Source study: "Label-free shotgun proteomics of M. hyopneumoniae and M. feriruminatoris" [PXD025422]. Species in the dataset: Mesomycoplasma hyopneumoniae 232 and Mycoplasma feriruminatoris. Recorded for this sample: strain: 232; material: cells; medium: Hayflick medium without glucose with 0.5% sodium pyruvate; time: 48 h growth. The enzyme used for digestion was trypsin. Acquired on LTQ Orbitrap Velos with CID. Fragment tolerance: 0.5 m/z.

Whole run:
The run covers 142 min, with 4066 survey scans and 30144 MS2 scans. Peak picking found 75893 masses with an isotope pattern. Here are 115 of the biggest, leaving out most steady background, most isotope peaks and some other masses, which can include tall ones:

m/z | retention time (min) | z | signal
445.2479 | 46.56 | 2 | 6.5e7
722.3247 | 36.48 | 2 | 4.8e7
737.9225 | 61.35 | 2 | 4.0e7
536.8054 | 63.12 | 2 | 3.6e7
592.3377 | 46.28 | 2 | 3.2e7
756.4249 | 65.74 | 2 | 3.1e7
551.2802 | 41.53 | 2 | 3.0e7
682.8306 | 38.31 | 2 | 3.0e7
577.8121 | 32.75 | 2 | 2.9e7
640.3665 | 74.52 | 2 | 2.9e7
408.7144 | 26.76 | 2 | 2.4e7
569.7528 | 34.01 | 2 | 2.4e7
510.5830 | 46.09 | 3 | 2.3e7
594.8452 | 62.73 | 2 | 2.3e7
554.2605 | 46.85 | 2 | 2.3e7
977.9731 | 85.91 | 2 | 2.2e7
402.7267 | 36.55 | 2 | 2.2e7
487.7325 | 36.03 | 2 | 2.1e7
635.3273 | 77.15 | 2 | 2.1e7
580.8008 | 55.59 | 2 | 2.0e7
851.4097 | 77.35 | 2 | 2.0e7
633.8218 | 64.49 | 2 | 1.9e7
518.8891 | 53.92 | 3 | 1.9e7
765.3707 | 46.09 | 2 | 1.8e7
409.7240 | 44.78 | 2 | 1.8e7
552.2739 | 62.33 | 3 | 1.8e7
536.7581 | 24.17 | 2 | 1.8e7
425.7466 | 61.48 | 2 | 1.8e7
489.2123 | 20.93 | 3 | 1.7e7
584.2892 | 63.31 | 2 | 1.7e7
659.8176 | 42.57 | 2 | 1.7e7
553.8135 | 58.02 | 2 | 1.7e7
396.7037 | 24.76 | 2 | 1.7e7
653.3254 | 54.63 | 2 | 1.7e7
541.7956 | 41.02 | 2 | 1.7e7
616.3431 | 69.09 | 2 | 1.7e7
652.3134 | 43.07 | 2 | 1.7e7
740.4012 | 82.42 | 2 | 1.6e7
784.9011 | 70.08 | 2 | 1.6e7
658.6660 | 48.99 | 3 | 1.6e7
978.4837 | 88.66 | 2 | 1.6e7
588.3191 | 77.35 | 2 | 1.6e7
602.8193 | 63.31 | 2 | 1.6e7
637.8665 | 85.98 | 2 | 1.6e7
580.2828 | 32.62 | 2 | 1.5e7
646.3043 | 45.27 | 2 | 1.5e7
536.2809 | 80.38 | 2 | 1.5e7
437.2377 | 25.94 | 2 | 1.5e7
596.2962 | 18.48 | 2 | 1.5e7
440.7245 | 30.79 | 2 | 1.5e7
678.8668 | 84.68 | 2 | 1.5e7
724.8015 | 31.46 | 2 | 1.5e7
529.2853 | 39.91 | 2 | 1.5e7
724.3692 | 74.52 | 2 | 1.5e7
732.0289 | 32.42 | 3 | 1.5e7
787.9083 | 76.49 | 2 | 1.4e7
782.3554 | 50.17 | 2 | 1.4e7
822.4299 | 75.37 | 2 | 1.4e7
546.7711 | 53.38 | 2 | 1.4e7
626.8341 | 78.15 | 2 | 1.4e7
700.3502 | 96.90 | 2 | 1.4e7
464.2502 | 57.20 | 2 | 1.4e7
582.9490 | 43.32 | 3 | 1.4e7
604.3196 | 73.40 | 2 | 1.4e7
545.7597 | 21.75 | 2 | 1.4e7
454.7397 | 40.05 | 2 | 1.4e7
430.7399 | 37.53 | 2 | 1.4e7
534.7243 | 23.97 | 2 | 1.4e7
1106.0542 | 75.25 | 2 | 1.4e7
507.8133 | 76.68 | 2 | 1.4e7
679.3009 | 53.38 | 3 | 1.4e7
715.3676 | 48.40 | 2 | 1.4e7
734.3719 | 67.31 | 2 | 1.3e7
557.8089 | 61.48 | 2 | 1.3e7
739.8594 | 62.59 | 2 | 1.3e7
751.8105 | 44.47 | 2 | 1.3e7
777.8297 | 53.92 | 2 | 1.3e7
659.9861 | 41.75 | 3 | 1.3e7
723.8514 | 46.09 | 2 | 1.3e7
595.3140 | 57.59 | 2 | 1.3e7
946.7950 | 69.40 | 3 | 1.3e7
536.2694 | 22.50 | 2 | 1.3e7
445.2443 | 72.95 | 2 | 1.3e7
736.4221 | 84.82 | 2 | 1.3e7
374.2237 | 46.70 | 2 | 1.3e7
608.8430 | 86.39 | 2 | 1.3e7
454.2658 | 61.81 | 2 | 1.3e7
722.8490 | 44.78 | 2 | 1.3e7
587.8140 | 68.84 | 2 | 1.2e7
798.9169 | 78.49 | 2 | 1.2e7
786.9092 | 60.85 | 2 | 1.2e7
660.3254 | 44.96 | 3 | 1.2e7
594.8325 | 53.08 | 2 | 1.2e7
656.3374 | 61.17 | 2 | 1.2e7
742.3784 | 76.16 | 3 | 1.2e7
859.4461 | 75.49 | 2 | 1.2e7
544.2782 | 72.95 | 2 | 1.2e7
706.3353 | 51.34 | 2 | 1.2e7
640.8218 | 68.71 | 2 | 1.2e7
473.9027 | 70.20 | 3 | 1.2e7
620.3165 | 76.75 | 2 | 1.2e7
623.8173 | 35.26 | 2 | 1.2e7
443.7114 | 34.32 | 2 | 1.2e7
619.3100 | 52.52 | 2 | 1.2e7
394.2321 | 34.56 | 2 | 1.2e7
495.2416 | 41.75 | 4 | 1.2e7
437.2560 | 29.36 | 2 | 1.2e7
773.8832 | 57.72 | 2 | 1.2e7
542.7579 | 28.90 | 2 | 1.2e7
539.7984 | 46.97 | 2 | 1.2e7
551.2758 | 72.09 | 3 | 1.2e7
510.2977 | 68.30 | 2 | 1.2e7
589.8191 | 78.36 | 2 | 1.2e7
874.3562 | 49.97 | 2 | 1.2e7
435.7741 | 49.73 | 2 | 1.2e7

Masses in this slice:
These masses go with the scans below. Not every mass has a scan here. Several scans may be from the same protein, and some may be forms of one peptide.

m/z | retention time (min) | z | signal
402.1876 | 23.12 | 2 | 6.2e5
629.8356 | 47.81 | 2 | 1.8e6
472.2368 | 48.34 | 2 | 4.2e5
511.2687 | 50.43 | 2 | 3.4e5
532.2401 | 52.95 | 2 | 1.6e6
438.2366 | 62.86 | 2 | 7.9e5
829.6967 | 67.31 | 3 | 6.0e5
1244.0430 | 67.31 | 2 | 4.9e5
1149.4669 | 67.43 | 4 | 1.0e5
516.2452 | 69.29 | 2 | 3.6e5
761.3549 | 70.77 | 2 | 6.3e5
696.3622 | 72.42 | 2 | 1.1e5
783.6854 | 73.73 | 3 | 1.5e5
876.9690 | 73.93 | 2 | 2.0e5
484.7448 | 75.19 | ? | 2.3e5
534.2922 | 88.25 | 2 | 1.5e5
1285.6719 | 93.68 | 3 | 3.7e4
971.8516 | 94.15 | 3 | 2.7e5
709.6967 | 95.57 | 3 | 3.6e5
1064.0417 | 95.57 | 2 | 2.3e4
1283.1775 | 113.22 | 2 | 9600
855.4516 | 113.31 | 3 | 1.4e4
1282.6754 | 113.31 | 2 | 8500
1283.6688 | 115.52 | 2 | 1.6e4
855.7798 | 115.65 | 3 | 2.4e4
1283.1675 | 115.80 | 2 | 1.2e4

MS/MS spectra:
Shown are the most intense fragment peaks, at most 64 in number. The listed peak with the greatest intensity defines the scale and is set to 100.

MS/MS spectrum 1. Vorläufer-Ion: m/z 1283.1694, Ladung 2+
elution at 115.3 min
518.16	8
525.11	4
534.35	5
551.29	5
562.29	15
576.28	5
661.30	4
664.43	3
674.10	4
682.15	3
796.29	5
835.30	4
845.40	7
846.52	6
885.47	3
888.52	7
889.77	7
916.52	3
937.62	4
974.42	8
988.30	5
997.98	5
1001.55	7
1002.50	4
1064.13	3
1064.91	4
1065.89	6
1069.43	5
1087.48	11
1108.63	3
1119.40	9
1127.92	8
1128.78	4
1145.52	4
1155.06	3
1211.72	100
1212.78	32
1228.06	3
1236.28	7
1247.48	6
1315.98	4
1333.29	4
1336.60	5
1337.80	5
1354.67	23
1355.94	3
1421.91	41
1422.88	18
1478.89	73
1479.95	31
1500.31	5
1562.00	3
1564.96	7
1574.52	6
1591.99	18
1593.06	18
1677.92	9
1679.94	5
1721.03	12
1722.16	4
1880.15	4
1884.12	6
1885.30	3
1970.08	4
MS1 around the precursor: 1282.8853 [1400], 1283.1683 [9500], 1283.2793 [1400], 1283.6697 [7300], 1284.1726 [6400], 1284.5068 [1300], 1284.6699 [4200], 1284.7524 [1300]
Peak assignments: {"562.29": "y5", "661.30": "y6", "888.52": "y8", "1001.55": "y9", "1211.72": "y11", "1421.91": "y13", "1478.89": "y14", "1591.99": "y15", "1721.03": "y16", "1884.12": "y17", "1064.13": "y20²⁺", "1127.92": "y21²⁺", "845.40": "b7", "974.42": "b8", "1087.48": "b9", "1354.67": "b12", "1677.92": "b15", "1119.40": "y21-H2O²⁺", "664.43": "b6-H2O", "1069.43": "b9-H2O", "1336.60": "b12-H2O", "1002.50": "y9 isotope", "1212.78": "y11 isotope", "1422.88": "y13 isotope", "1479.95": "y14 isotope", "1593.06": "y15 isotope", "1722.16": "y16 isotope", "1885.30": "y17 isotope"}
Rank 1: FYQN(deam)GAYELGPIPIINIVSEAQK - 98%
From: Ribonucleoside-diphosphate reductase (nrdE, Q601P3, Mesomycoplasma hyopneumoniae)

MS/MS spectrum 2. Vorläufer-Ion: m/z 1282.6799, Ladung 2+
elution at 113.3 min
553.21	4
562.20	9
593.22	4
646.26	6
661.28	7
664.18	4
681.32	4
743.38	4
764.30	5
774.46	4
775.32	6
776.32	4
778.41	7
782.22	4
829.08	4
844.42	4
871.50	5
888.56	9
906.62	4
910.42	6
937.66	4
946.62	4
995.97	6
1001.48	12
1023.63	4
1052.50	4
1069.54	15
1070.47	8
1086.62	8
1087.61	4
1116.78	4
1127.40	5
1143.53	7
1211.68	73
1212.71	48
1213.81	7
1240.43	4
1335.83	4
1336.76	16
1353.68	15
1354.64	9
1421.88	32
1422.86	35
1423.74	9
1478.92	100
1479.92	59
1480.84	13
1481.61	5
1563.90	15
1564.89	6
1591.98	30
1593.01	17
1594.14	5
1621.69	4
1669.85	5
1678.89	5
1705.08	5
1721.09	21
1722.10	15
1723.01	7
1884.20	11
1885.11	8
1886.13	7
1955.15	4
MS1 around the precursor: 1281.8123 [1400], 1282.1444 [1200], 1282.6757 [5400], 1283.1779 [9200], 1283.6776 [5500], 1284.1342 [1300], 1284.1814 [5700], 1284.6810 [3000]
Relative to scan 1, this peptide measures about 0.98 Da lighter. Recurring here: that scan's y8, y9, y11, y13, y14, y15, y16 and y17.
Peak assignments: {"562.20": "y5", "661.28": "y6", "774.46": "y7", "888.56": "y8", "1001.48": "y9", "1211.68": "y11", "1421.88": "y13", "1478.92": "y14", "1591.98": "y15", "1721.09": "y16", "1884.20": "y17", "1955.15": "y18", "553.21": "b4", "681.32": "b6", "844.42": "b7", "1086.62": "b9", "1143.53": "b10", "1240.43": "b11", "1353.68": "b12", "1563.90": "b14", "871.50": "y8-NH3", "593.22": "b5-NH3", "664.18": "b6-NH3", "1069.54": "b9-NH3", "1335.83": "b12-H2O", "1336.76": "b12-NH3", "1070.47": "b9-NH3 isotope", "1087.61": "b9 isotope", "1212.71": "y11 isotope", "1354.64": "b12 isotope", "1479.92": "y14 isotope", "1564.89": "b14 isotope", "1593.01": "y15 isotope", "1722.10": "y16 isotope", "1885.11": "y17 isotope"}
Rank 1: FYQNGAYELGPIPIINIVSEAQK - 99%
From: Ribonucleoside-diphosphate reductase (nrdE, Q601P3, Mesomycoplasma hyopneumoniae)

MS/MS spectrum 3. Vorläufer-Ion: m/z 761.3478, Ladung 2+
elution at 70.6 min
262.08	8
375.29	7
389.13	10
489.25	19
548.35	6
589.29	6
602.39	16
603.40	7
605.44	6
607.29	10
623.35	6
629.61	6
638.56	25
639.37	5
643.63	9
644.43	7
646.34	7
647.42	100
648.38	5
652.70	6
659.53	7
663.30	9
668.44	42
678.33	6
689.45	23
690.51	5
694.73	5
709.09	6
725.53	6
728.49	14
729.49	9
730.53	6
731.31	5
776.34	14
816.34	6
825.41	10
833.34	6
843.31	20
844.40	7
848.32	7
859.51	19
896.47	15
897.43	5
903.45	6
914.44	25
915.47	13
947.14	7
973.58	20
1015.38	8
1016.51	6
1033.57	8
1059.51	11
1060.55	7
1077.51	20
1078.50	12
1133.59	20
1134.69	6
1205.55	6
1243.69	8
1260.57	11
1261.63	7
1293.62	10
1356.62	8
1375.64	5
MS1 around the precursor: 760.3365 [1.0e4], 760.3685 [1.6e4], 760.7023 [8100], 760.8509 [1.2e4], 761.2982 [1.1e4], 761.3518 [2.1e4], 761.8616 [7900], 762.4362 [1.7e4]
Peak assignments: {"262.08": "y2", "375.29": "y3", "489.25": "y4", "602.39": "y5", "689.45": "y6", "859.51": "y8", "973.58": "y9", "1133.59": "y10", "1293.62": "y11", "647.42": "y11²⁺", "389.13": "b3", "663.30": "b5", "776.34": "b6", "833.34": "b7", "1033.57": "b9", "1260.57": "b11", "1375.64": "b12", "728.49": "y7-H2O", "638.56": "y11-H2O²⁺", "646.34": "b5-NH3", "816.34": "b7-NH3", "903.45": "b8-NH3", "1015.38": "b9-H2O", "603.40": "y5 isotope", "690.51": "y6 isotope", "1134.69": "y10 isotope", "1261.63": "b11 isotope"}
Rank 1: DIC(cam)C(cam)NLGSLNIDK - 90%
From: Ribonucleoside-diphosphate reductase (nrdE, Q601P3, Mesomycoplasma hyopneumoniae)

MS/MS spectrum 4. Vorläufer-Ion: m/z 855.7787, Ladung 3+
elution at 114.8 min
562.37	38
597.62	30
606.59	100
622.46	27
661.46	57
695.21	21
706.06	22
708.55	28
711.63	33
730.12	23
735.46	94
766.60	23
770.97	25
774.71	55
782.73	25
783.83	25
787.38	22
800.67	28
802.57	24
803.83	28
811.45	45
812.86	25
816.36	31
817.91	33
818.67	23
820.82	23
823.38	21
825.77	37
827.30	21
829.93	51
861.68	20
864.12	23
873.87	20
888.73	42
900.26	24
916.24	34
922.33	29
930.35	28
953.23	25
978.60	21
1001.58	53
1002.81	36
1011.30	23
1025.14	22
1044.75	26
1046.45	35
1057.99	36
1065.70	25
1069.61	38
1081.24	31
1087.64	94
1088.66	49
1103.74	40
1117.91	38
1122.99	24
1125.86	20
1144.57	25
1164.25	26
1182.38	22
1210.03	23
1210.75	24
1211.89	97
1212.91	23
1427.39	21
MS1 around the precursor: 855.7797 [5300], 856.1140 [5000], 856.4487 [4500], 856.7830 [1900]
Same neutral mass as scan 1, at another charge. The peaks in common include scan 1's b9, y5, y6, y8, y9 and y11.
Peak assignments: {"562.37": "y5", "661.46": "y6", "774.71": "y7", "888.73": "y8", "1001.58": "y9", "1211.89": "y11", "606.59": "y11²⁺", "711.63": "y13²⁺", "1210.03": "y22²⁺", "1087.64": "b9", "1144.57": "b10", "953.23": "b17²⁺", "1046.45": "b19²⁺", "1069.61": "b9-H2O", "1088.66": "b9 isotope", "1212.91": "y11 isotope"}
Rank 1: FYQN(deam)GAYELGPIPIINIVSEAQK - 60%
From: Ribonucleoside-diphosphate reductase (nrdE, Q601P3, Mesomycoplasma hyopneumoniae), if the peptide is right

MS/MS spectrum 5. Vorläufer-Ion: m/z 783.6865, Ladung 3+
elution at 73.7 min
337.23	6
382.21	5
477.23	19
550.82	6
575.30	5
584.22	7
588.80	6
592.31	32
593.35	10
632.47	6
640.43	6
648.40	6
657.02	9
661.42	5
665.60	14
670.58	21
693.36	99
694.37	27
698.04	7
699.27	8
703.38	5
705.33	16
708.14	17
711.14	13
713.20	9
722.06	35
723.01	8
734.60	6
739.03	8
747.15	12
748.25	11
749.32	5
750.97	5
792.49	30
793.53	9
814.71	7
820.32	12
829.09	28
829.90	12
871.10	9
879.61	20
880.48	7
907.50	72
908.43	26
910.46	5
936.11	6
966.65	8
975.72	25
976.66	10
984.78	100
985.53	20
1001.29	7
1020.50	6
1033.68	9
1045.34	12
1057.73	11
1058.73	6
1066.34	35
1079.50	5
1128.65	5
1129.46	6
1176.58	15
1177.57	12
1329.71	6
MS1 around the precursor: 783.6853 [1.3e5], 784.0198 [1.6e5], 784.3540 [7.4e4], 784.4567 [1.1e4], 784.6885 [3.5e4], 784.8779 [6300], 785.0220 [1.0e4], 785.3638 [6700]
Peak assignments: {"477.23": "y4", "592.31": "y5", "693.36": "y6", "792.49": "y7", "907.50": "y8", "1020.50": "y9", "936.11": "y16²⁺", "984.78": "y17²⁺", "1066.34": "y18²⁺", "711.14": "y18³⁺", "382.21": "b3", "1128.65": "b9", "1329.71": "b11", "665.60": "b11²⁺", "722.06": "b12²⁺", "829.09": "b14²⁺", "879.61": "b15²⁺", "575.30": "y5-NH3", "975.72": "y17-H2O²⁺", "657.02": "y17³⁺ or b11-NH3²⁺", "593.35": "y5 isotope", "694.37": "y6 isotope", "793.53": "y7 isotope", "908.43": "y8 isotope"}
Rank 1: FAYPSDHFYSNLDVTDQSSR - 99%
From: GTPase Era (era, Q601H6, Mesomycoplasma hyopneumoniae)

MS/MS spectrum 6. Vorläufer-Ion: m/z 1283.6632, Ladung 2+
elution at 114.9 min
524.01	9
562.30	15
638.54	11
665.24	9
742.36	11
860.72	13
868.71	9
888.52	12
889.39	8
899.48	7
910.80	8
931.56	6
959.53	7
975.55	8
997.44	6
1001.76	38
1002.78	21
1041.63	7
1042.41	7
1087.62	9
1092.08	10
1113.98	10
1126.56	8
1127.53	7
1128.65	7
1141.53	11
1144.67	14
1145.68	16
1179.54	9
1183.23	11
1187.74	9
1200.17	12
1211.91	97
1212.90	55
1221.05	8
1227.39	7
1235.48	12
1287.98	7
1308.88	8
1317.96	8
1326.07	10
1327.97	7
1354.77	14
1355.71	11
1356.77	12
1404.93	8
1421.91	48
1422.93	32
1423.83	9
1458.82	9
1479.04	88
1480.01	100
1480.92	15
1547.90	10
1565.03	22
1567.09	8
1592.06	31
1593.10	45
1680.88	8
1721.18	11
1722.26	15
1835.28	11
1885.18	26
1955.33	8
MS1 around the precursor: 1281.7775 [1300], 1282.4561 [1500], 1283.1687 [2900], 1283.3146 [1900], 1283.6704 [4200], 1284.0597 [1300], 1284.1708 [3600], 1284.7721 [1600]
Compared with scan 1, the neutral mass is about 0.99 Da heavier. The peaks in common include that scan's b9, b12 and y5.
Peak assignments: {"562.30": "y5", "1326.07": "y12", "1422.93": "y13", "1480.01": "y14", "1593.10": "y15", "1722.26": "y16", "1885.18": "y17", "1087.62": "b9", "1144.67": "b10", "1354.77": "b12", "1565.03": "b14", "1308.88": "y12-NH3", "1404.93": "y13-H2O", "1126.56": "b10-H2O", "1547.90": "b14-NH3", "1355.71": "b12 isotope", "1423.83": "y13 isotope", "1480.92": "y14 isotope"}
Rank 1: FYQN(deam)GAYELGPIPIIN(deam)IVSEAQK - 90%; FYQ(deam)NGAYELGPIPIIN(deam)IVSEAQK - 5%
The peaks do not settle the modification site.
From: Ribonucleoside-diphosphate reductase (nrdE, Q601P3, Mesomycoplasma hyopneumoniae)

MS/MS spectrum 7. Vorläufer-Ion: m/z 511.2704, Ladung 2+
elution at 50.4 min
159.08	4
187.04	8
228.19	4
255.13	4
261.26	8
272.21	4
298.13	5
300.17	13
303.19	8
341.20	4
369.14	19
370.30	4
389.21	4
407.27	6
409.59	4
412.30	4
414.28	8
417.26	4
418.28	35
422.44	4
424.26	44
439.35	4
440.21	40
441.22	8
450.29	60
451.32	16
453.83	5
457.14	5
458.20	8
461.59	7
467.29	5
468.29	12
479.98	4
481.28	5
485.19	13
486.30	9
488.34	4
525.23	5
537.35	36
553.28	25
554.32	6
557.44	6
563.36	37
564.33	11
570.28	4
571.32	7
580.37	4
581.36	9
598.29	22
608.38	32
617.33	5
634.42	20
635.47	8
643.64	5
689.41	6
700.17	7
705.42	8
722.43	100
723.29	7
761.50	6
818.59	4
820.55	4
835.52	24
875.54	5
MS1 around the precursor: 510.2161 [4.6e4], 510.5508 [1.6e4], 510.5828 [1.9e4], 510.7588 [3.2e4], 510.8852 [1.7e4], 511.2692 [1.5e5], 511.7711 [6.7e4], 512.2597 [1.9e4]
Peak assignments: {"261.26": "y2", "424.26": "y3", "537.35": "y4", "608.38": "y5", "722.43": "y6", "835.52": "y7", "418.28": "y7²⁺", "453.83": "y8²⁺", "187.04": "b2", "300.17": "b3", "414.28": "b4", "485.19": "b5", "598.29": "b6", "761.50": "b7", "875.54": "b8", "407.27": "y3-NH3", "705.42": "y6-NH3", "467.29": "b5-H2O", "468.29": "b5-NH3", "580.37": "b6-H2O", "581.36": "b6-NH3", "159.08": "a2", "272.21": "a3", "723.29": "y6 isotope"}
Rank 1: DAINAIYNK - 99%
From: GTPase Era (era, Q601H6, Mesomycoplasma hyopneumoniae)

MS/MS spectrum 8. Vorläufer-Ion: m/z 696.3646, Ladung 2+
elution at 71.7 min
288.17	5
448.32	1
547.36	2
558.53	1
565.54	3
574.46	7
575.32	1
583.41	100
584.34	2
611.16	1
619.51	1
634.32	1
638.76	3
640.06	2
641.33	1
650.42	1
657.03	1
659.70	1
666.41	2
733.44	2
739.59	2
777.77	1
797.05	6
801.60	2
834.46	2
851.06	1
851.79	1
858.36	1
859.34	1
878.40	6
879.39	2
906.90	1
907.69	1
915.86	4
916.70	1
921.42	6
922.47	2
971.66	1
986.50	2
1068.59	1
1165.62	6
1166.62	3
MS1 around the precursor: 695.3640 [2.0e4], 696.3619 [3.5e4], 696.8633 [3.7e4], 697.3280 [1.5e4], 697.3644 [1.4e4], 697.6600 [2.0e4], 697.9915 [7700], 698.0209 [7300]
Peak assignments: {"288.17": "y2", "921.42": "y8", "1165.62": "y10", "583.41": "y10²⁺", "640.06": "y11²⁺", "574.46": "y10-H2O²⁺", "922.47": "y8 isotope", "1166.62": "y10 isotope"}
Rank 1: ILPFSTNSEDLR - 98%
From: GTPase Era (era, Q601H6, Mesomycoplasma hyopneumoniae)

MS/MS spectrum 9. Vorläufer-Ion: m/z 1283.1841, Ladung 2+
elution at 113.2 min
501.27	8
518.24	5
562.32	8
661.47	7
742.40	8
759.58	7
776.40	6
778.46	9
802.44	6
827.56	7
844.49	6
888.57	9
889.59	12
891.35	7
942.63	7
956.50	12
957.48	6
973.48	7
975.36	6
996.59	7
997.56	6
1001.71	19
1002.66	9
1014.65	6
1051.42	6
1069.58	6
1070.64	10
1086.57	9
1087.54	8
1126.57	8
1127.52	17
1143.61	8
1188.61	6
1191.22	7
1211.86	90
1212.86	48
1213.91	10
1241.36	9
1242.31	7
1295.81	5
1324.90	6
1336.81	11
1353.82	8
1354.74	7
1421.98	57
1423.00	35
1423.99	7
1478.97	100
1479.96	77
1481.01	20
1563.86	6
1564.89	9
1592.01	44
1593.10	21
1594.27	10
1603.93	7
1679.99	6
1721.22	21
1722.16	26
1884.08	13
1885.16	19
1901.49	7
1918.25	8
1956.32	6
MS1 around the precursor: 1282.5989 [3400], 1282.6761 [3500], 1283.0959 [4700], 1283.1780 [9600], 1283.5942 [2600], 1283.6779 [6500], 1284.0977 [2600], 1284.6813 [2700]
Peak assignments: {"562.32": "y5", "661.47": "y6", "888.57": "y8", "1001.71": "y9", "1211.86": "y11", "1324.90": "y12", "1421.98": "y13", "1478.97": "y14", "1592.01": "y15", "1721.22": "y16", "1884.08": "y17", "942.63": "y17²⁺", "844.49": "b7", "973.48": "b8", "1086.57": "b9", "1143.61": "b10", "1353.82": "b12", "1563.86": "b14", "827.56": "b7-NH3", "956.50": "b8-NH3", "1069.58": "b9-NH3", "1126.57": "b10-NH3", "1336.81": "b12-NH3", "957.48": "b8-NH3 isotope", "1002.66": "y9 isotope", "1212.86": "y11 isotope", "1354.74": "b12 isotope", "1423.00": "y13 isotope", "1479.96": "y14 isotope", "1593.10": "y15 isotope", "1722.16": "y16 isotope", "1885.16": "y17 isotope"}
Rank 1: FYQNGAYELGPIPIINIVSEAQK isolated at M+1 - 80%; FYQN(deam)GAYELGPIPIINIVSEAQK - 10%
The extra dalton could be deamidation or an isotope peak.
From: Ribonucleoside-diphosphate reductase (nrdE, Q601P3, Mesomycoplasma hyopneumoniae)

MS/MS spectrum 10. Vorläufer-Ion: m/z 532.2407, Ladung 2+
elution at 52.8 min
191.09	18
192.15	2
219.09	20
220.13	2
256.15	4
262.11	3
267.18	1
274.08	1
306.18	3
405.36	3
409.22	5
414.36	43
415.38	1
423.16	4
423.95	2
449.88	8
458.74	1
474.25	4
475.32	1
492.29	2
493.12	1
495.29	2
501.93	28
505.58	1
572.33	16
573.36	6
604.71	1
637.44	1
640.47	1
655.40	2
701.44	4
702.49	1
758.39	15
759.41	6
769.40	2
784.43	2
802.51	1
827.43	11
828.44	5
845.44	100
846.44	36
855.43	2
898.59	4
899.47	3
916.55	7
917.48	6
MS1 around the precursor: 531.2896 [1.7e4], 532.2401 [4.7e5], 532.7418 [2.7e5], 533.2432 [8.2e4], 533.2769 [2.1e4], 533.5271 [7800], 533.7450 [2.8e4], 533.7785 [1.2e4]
Peak assignments: {"262.11": "y2", "409.22": "y3", "572.33": "y4", "701.44": "y5", "758.39": "y6", "845.44": "y7", "423.16": "y7²⁺", "916.55": "y8", "219.09": "b2", "306.18": "b3", "492.29": "b5", "827.43": "y7-H2O", "414.36": "y7-H2O²⁺", "898.59": "y8-H2O", "449.88": "y8-H2O²⁺", "474.25": "b5-H2O", "191.09": "a2", "475.32": "b5-H2O isotope", "573.36": "y4 isotope", "702.49": "y5 isotope", "759.41": "y6 isotope", "846.44": "y7 isotope"}
Rank 1: FASGEYFDK - 99%
From: Ribonucleoside-diphosphate reductase (nrdE, Q601P3, Mesomycoplasma hyopneumoniae)

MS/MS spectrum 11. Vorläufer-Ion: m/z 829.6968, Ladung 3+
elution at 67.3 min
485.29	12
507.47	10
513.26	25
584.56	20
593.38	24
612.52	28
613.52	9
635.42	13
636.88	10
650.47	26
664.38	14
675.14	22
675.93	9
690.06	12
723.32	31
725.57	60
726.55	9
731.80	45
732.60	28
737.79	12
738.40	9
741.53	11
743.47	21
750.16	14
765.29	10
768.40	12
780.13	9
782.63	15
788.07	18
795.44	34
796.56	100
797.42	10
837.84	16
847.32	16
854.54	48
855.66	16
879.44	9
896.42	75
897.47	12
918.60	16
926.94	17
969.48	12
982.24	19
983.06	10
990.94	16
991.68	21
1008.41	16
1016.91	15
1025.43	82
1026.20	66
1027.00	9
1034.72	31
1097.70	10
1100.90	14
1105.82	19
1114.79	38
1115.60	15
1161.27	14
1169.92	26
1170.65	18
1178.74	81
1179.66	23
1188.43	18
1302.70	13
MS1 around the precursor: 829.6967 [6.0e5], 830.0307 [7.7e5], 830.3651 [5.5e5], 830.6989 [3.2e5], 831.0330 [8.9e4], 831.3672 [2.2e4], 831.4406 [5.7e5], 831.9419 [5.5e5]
Peak assignments: {"507.47": "y4", "635.42": "y5", "795.44": "y6", "896.42": "y7", "1025.43": "y8", "1188.43": "y9", "1302.70": "y10", "513.26": "b4", "612.52": "b5", "725.57": "b6", "854.54": "b7", "969.48": "b8", "593.38": "b10²⁺", "650.47": "b11²⁺", "731.80": "b12²⁺", "796.56": "b13²⁺", "847.32": "b14²⁺", "926.94": "b15²⁺", "990.94": "b16²⁺", "1034.72": "b17²⁺", "1114.79": "b18²⁺", "1178.74": "b19²⁺", "879.44": "y7-NH3", "1008.41": "y8-NH3", "485.29": "b8²⁺ or a4", "613.52": "b5 isotope", "726.55": "b6 isotope", "855.66": "b7 isotope", "897.47": "y7 isotope"}
Rank 1: IRQDVLEDSENYETC(cam)QSC(cam)QI - 99%
From: Ribonucleoside-diphosphate reductase (nrdE, Q601P3, Mesomycoplasma hyopneumoniae)

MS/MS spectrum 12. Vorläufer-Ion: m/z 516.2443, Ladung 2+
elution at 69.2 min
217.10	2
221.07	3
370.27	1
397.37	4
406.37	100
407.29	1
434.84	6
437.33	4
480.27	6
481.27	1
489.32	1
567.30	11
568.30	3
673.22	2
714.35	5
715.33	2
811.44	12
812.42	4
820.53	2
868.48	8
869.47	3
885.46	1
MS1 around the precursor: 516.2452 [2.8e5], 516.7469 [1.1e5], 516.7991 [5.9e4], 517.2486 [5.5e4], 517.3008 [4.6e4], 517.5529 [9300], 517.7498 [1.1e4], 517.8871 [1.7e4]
Peak assignments: {"480.27": "y4", "567.30": "y5", "714.35": "y6", "811.44": "y7", "406.37": "y7²⁺", "868.48": "y8", "434.84": "y8²⁺", "221.07": "b2", "885.46": "b8", "397.37": "y7-H2O²⁺", "437.33": "a4", "481.27": "y4 isotope", "568.30": "y5 isotope", "715.33": "y6 isotope", "812.42": "y7 isotope", "869.47": "y8 isotope"}
Rank 1: YGPFSGFEK - 99%
From: Ribonucleoside-diphosphate reductase (nrdE, Q601P3, Mesomycoplasma hyopneumoniae)

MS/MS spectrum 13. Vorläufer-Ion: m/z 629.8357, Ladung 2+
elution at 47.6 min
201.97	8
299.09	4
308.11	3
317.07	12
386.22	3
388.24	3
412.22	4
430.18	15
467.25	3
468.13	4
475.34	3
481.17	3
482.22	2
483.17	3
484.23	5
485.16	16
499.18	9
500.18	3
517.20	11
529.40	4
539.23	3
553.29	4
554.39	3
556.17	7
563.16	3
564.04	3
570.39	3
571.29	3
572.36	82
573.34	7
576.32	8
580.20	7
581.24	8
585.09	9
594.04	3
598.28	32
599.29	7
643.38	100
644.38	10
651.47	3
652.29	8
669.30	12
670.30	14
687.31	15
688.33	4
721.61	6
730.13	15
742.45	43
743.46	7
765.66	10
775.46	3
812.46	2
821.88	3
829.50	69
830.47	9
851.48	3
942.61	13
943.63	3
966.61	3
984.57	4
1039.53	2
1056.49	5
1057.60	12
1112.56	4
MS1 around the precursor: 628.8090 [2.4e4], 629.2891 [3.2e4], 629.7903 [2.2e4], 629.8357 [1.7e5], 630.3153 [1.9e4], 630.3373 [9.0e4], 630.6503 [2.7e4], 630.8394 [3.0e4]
Peak assignments: {"388.24": "y3", "475.34": "y4", "572.36": "y5", "643.38": "y6", "742.45": "y7", "829.50": "y8", "942.61": "y9", "1057.60": "y10", "529.40": "y10²⁺", "201.97": "b2", "317.07": "b3", "430.18": "b4", "517.20": "b5", "687.31": "b7", "984.57": "b10", "1112.56": "b11", "812.46": "y8-NH3", "1039.53": "y10-H2O", "299.09": "b3-H2O", "412.22": "b4-H2O", "499.18": "b5-H2O", "598.28": "b6-H2O", "669.30": "b7-H2O", "670.30": "b7-NH3", "966.61": "b10-H2O", "573.34": "y5 isotope", "644.38": "y6 isotope", "688.33": "b7 isotope", "743.46": "y7 isotope", "830.47": "y8 isotope", "943.63": "y9 isotope"}
Rank 1: NSDLSVAPSIQK - 99%
From: Ribonucleoside-diphosphate reductase (nrdE, Q601P3, Mesomycoplasma hyopneumoniae)

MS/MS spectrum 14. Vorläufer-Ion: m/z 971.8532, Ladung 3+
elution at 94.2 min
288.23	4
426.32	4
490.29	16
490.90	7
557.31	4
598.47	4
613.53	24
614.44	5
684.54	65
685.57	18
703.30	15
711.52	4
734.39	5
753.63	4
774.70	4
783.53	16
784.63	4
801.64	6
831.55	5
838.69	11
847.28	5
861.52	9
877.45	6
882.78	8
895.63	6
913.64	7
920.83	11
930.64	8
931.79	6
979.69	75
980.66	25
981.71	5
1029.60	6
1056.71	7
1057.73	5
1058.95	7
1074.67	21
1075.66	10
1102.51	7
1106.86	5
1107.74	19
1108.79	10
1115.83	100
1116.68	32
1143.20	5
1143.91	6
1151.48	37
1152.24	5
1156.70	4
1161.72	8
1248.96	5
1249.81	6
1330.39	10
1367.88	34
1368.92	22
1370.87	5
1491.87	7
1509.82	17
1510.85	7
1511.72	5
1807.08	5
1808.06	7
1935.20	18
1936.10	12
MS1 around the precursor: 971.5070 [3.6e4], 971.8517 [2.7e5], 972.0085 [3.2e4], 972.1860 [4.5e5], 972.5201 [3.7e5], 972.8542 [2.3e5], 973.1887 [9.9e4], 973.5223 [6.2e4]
Peak assignments: {"288.23": "y2", "613.53": "y5", "684.54": "y6", "783.53": "y7", "979.69": "y9", "490.29": "y9²⁺", "1107.74": "y10", "703.30": "y13²⁺", "753.63": "y14²⁺", "920.83": "y17²⁺", "598.47": "b7", "711.52": "b8", "1074.67": "b11", "1161.72": "b12", "1509.82": "b15", "1807.08": "b18", "1115.83": "b22²⁺", "1151.48": "b23²⁺", "1056.71": "b11-H2O", "1491.87": "b15-H2O", "838.69": "b17-H2O²⁺", "1106.86": "b22-H2O²⁺", "426.32": "a5", "1935.20": "b19 or y18-H2O", "614.44": "y5 isotope", "685.57": "y6 isotope", "784.63": "y7 isotope", "980.66": "y9 isotope", "1057.73": "b11-H2O isotope", "1075.66": "b11 isotope", "1108.79": "y10 isotope", "1510.85": "b15 isotope"}
Rank 1: AIAPTGSISYLSSC(cam)TPSLQPVVAPVEIR - 99%
From: Ribonucleoside-diphosphate reductase (nrdE, Q601P3, Mesomycoplasma hyopneumoniae)

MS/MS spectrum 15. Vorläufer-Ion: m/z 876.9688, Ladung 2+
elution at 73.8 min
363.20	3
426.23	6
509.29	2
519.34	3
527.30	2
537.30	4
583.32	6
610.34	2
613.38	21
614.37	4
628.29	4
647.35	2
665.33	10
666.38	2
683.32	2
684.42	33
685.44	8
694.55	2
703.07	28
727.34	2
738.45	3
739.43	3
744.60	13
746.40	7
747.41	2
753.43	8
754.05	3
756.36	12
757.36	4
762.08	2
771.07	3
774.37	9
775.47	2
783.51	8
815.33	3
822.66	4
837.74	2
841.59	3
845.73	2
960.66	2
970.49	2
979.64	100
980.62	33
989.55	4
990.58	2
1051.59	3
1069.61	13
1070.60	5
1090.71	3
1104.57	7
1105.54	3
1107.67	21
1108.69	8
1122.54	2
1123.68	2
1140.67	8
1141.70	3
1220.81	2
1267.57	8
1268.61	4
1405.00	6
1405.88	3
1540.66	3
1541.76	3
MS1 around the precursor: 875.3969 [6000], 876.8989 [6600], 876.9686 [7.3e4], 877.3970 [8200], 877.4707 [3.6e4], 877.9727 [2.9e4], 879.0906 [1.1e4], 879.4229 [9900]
Relative to scan 14, this peptide measures about 1160.61 Da lighter. The peaks in common include scan 14's y5, y6, y7, y9, y10, y13²⁺ and y14²⁺.
Peak assignments: {"613.38": "y5", "684.42": "y6", "783.51": "y7", "979.64": "y9", "1107.67": "y10", "1405.00": "y13", "703.07": "y13²⁺", "753.43": "y14²⁺", "774.37": "b7", "970.49": "b9", "1069.61": "b10", "1140.67": "b11", "1090.71": "y10-NH3", "744.60": "y14-H2O²⁺", "628.29": "b6-H2O", "756.36": "b7-H2O", "1051.59": "b10-H2O", "1123.68": "b11-NH3", "746.40": "a7", "614.37": "y5 isotope", "685.44": "y6 isotope", "775.47": "b7 isotope", "980.62": "y9 isotope", "1070.60": "b10 isotope", "1108.69": "y10 isotope", "1141.70": "b11 isotope", "1405.88": "y13 isotope"}
Rank 1: SC(cam)TPSLQPVVAPVEIR - 99%
From: Ribonucleoside-diphosphate reductase (nrdE, Q601P3, Mesomycoplasma hyopneumoniae)

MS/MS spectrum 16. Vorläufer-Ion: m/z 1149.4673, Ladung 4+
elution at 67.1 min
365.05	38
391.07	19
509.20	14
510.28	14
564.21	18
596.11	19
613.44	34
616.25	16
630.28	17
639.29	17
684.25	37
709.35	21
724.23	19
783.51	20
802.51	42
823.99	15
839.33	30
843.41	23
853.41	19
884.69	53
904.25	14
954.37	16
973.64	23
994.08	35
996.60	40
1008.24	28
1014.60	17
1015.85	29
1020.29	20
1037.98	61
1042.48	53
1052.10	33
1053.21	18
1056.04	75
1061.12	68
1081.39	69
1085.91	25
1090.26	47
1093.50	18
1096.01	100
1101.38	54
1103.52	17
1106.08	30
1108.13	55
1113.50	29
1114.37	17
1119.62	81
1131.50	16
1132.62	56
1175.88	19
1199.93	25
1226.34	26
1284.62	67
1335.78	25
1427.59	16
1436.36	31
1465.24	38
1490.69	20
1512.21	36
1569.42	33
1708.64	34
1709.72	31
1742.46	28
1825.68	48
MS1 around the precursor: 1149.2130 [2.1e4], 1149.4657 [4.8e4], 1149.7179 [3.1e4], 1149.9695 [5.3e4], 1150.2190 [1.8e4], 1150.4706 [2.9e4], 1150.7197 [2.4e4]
Peak assignments: none
Rank 1: no confident match

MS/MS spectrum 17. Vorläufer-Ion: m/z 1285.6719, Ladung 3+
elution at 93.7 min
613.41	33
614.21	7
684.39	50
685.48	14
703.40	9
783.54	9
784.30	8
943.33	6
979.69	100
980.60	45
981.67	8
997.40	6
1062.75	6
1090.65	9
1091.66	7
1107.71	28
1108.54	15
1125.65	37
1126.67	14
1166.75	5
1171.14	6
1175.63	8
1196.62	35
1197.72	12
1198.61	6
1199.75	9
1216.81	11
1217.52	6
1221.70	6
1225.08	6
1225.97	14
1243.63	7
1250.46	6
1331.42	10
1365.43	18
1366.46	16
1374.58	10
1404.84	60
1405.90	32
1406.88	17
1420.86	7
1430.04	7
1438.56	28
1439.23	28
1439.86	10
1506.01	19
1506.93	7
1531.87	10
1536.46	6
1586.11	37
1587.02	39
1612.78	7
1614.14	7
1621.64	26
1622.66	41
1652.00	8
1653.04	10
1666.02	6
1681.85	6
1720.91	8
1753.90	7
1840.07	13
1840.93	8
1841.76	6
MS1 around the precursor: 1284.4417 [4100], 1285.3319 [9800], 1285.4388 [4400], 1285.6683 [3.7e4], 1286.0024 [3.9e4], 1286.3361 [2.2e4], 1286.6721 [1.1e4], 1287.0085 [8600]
Peak assignments: {"613.41": "y5", "684.39": "y6", "783.54": "y7", "979.69": "y9", "1107.71": "y10", "1404.84": "y13", "1506.01": "y14", "1666.02": "y15", "1840.07": "y17", "1365.43": "y26²⁺", "1653.04": "b17", "1175.63": "b23²⁺", "1225.97": "b24²⁺", "1374.58": "b27²⁺", "1438.56": "b28²⁺", "1586.11": "b31²⁺", "1090.65": "y10-NH3", "1221.70": "y23-H2O²⁺", "1166.75": "b23-H2O²⁺", "614.21": "y5 isotope", "685.48": "y6 isotope", "980.60": "y9 isotope", "1091.66": "y10-NH3 isotope", "1108.54": "y10 isotope", "1405.90": "y13 isotope", "1506.93": "y14 isotope"}
Rank 1: TGIAN(deam)SHLM(ox)AIAPTGSISYLSSC(cam)TPSLQPVVAPVEIR - 45%; TGIANSHLM(ox)AIAPTGSISYLSSC(cam)TPSLQPVVAPVEIR isolated at M+1 - 40%
The extra dalton could be deamidation or an isotope peak.
From: Ribonucleoside-diphosphate reductase (nrdE, Q601P3, Mesomycoplasma hyopneumoniae)

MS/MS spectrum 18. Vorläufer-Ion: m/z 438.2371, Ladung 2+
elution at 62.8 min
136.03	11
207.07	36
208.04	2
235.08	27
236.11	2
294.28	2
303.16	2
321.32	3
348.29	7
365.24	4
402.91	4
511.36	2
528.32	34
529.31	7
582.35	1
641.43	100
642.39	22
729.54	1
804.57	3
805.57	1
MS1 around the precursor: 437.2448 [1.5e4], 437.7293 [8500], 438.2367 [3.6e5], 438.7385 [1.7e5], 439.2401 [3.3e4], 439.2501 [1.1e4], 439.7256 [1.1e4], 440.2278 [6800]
Peak assignments: {"294.28": "y2", "365.24": "y3", "528.32": "y4", "641.43": "y5", "321.32": "y5²⁺", "804.57": "y6", "402.91": "y6²⁺", "235.08": "b2", "582.35": "b5", "207.07": "a2", "136.03": "imm. Y", "529.31": "y4 isotope", "642.39": "y5 isotope", "805.57": "y6 isotope"}
Rank 1: AYIYAFK - 99%
From: Ribonucleoside-diphosphate reductase (nrdE, Q601P3, Mesomycoplasma hyopneumoniae)

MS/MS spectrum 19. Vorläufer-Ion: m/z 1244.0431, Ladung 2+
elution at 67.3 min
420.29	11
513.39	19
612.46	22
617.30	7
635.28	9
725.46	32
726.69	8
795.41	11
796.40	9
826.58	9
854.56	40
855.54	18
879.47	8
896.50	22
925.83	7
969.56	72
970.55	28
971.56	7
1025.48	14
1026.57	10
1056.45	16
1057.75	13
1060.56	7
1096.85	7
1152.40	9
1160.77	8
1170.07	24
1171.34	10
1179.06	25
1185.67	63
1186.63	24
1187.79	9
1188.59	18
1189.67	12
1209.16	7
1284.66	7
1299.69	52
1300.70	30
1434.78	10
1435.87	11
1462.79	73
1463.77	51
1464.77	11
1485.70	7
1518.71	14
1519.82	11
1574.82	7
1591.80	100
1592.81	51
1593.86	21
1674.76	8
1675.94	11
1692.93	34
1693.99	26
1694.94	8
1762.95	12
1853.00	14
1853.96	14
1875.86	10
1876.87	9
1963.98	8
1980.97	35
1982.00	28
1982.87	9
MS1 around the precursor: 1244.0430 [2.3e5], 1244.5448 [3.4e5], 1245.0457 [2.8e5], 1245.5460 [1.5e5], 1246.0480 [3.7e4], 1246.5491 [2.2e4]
The same neutral mass as scan 11, at another charge and at about the same time. The peaks in common include that scan's b6, b7, b8, y5, y6, y7, y8 and y9.
Peak assignments: {"420.29": "y3", "635.28": "y5", "795.41": "y6", "896.50": "y7", "1025.48": "y8", "1188.59": "y9", "1518.71": "y12", "1875.86": "y15", "513.39": "b4", "612.46": "b5", "725.46": "b6", "854.56": "b7", "969.56": "b8", "1185.67": "b10", "1299.69": "b11", "1462.79": "b12", "1591.80": "b13", "1692.93": "b14", "1853.00": "b15", "1980.97": "b16", "617.30": "y5-H2O", "879.47": "y7-NH3", "1284.66": "y10-H2O", "1574.82": "b13-NH3", "1674.76": "b14-H2O", "1963.98": "b16-NH3", "826.58": "a7", "1434.78": "a12", "855.54": "b7 isotope", "970.55": "b8 isotope", "1026.57": "y8 isotope", "1186.63": "b10 isotope", "1189.67": "y9 isotope", "1300.70": "b11 isotope", "1463.77": "b12 isotope", "1519.82": "y12 isotope", "1592.81": "b13 isotope", "1693.99": "b14 isotope", "1853.96": "b15 isotope", "1876.87": "y15 isotope", "1982.00": "b16 isotope"}
Rank 1: IRQDVLEDSENYETC(cam)QSC(cam)QI - 99%
From: Ribonucleoside-diphosphate reductase (nrdE, Q601P3, Mesomycoplasma hyopneumoniae)

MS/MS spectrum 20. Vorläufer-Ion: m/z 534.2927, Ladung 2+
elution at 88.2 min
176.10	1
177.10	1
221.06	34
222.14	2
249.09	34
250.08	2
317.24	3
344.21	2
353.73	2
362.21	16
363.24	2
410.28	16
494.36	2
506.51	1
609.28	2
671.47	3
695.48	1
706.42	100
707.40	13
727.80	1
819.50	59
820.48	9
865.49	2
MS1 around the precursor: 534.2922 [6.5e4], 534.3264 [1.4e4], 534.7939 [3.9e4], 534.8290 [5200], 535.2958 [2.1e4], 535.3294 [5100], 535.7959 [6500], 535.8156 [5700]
Peak assignments: {"706.42": "y6", "819.50": "y7", "410.28": "y7²⁺", "249.09": "b2", "362.21": "b3", "344.21": "b3-H2O", "221.06": "a2", "707.40": "y6 isotope", "820.48": "y7 isotope"}
Rank 1: TFLPDLSFK - 99%
From: Ribonucleoside-diphosphate reductase (nrdE, Q601P3, Mesomycoplasma hyopneumoniae)

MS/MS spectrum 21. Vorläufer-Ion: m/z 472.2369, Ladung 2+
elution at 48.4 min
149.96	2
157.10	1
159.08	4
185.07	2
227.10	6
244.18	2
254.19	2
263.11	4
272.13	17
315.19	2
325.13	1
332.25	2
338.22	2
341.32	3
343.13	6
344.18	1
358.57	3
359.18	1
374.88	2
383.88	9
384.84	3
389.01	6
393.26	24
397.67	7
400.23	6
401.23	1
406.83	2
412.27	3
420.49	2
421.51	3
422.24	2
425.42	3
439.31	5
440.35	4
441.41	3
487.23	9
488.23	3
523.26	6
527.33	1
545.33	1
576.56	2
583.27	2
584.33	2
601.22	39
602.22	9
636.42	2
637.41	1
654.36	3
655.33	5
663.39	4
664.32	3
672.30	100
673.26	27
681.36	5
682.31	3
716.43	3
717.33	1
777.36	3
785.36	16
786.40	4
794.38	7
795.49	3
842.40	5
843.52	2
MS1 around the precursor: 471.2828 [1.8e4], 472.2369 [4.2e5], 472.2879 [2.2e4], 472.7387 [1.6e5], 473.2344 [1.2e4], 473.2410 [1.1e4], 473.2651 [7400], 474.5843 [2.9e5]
Peak assignments: {"149.96": "y1", "263.11": "y2", "400.23": "y3", "487.23": "y4", "601.22": "y5", "672.30": "y6", "785.36": "y7", "393.26": "y7²⁺", "842.40": "y8", "159.08": "b2", "272.13": "b3", "343.13": "b4", "681.36": "b7", "794.38": "b8", "654.36": "y6-H2O", "655.33": "y6-NH3", "254.19": "b3-H2O", "439.31": "b5-H2O", "663.39": "b7-H2O", "777.36": "b8-NH3", "315.19": "a4", "401.23": "y3 isotope", "488.23": "y4 isotope", "602.22": "y5 isotope", "673.26": "y6 isotope", "682.31": "b7 isotope", "786.40": "y7 isotope", "795.49": "b8 isotope", "843.52": "y8 isotope"}
Rank 1: TGIANSHLM - 95%
From: Ribonucleoside-diphosphate reductase (nrdE, Q601P3, Mesomycoplasma hyopneumoniae)

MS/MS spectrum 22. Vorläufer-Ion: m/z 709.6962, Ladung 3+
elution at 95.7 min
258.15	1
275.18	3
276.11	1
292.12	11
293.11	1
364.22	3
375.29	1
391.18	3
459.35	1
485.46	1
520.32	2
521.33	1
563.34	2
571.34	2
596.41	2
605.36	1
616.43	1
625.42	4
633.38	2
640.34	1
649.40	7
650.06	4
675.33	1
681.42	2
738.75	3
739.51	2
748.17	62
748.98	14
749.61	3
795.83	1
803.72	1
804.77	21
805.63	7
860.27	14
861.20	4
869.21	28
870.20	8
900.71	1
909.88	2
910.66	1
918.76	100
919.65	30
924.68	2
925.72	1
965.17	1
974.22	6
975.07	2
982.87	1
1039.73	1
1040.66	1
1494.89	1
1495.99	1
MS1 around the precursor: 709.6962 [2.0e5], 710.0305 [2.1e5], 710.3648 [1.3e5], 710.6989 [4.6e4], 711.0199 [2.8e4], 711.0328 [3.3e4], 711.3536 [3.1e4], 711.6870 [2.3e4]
Peak assignments: {"625.42": "y5", "748.17": "y12²⁺", "804.77": "y13²⁺", "869.21": "y14²⁺", "918.76": "y15²⁺", "292.12": "b2", "391.18": "b3", "633.38": "b5", "860.27": "y14-H2O²⁺", "275.18": "b2-NH3"}
Rank 1: YQVEIPTQEDWIHLVEK - 99%
From: Ribonucleoside-diphosphate reductase (nrdE, Q601P3, Mesomycoplasma hyopneumoniae)

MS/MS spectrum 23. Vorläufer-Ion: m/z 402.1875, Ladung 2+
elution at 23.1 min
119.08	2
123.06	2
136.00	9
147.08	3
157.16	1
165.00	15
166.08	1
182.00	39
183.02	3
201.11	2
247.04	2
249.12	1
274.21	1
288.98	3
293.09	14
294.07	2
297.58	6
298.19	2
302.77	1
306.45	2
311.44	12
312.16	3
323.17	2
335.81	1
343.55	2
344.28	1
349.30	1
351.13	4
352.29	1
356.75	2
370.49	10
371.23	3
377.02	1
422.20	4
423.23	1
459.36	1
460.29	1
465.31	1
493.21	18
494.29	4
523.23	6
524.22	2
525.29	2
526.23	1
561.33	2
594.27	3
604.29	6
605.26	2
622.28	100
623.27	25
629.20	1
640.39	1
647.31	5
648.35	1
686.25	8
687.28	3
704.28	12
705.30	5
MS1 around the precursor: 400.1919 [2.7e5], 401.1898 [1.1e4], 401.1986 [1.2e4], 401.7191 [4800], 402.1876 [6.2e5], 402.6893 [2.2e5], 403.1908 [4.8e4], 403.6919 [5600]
Peak assignments: {"182.00": "y1", "647.31": "y6", "704.28": "y7", "351.13": "b4", "422.20": "b5", "493.21": "b6", "622.28": "b7", "165.00": "y1-NH3", "293.09": "y2-H2O", "686.25": "y7-H2O", "604.29": "b7-H2O", "594.27": "a7", "136.00": "imm. Y", "352.29": "b4 isotope", "423.23": "b5 isotope", "494.29": "b6 isotope", "605.26": "b7-H2O isotope", "623.27": "b7 isotope", "648.35": "y6 isotope", "687.28": "y7-H2O isotope", "705.30": "y7 isotope"}
Rank 1: VGGHAAEY - 99%

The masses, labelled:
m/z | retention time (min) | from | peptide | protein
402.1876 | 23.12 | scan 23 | VGGHAAEY | -
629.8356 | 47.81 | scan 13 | NSDLSVAPSIQK | nrdE
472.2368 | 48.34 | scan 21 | TGIANSHLM | nrdE
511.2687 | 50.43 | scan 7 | DAINAIYNK | era
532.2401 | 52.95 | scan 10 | FASGEYFDK | nrdE
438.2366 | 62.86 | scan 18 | AYIYAFK | nrdE
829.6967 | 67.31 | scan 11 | IRQDVLEDSENYETC(cam)QSC(cam)QI | nrdE
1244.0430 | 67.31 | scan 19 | IRQDVLEDSENYETC(cam)QSC(cam)QI | nrdE
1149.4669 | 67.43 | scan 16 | unlabelled | -
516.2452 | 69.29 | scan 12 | YGPFSGFEK | nrdE
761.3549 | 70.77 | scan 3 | DIC(cam)C(cam)NLGSLNIDK | nrdE
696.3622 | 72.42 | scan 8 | ILPFSTNSEDLR | era
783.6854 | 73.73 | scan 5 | FAYPSDHFYSNLDVTDQSSR | era
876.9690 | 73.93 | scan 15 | SC(cam)TPSLQPVVAPVEIR | nrdE
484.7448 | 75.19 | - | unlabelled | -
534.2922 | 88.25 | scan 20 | TFLPDLSFK | nrdE
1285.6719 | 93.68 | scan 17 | TGIAN(deam)SHLM(ox)AIAPTGSISYLSSC(cam)TPSLQPVVAPVEIR (uncertain) | nrdE
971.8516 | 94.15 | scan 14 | AIAPTGSISYLSSC(cam)TPSLQPVVAPVEIR | nrdE
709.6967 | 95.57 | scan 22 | YQVEIPTQEDWIHLVEK | nrdE
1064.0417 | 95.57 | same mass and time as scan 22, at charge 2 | YQVEIPTQEDWIHLVEK | nrdE
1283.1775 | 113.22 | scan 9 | FYQNGAYELGPIPIINIVSEAQK isolated at M+1 (uncertain) | nrdE
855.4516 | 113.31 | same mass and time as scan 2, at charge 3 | FYQNGAYELGPIPIINIVSEAQK | nrdE
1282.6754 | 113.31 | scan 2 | FYQNGAYELGPIPIINIVSEAQK | nrdE
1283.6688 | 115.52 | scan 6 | FYQN(deam)GAYELGPIPIIN(deam)IVSEAQK (site uncertain) | nrdE
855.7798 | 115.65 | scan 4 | FYQN(deam)GAYELGPIPIINIVSEAQK (uncertain) | nrdE, if the peptide is right
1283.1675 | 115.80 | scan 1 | FYQN(deam)GAYELGPIPIINIVSEAQK | nrdE

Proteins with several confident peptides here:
- Scans 1, 2, 3, 6, 9, 10, 11, 12, 13, 14, 15, 17, 18, 19, 20, 21 and 22: 13 peptides of Ribonucleoside-diphosphate reductase (nrdE, Q601P3, Mesomycoplasma hyopneumoniae). These scans cover residues 400-408, 413-425, 450-461, 518-526, 529-537, 560-576, 580-616, 638-660, 684-690 and 701-720 of its 720 residues. Scan 4 may belong here too.
- Scans 5, 7 and 8: 3 peptides of GTPase Era (era, Q601H6, Mesomycoplasma hyopneumoniae). These scans cover residues 43-51, 147-158 and 168-187 of its 293 residues.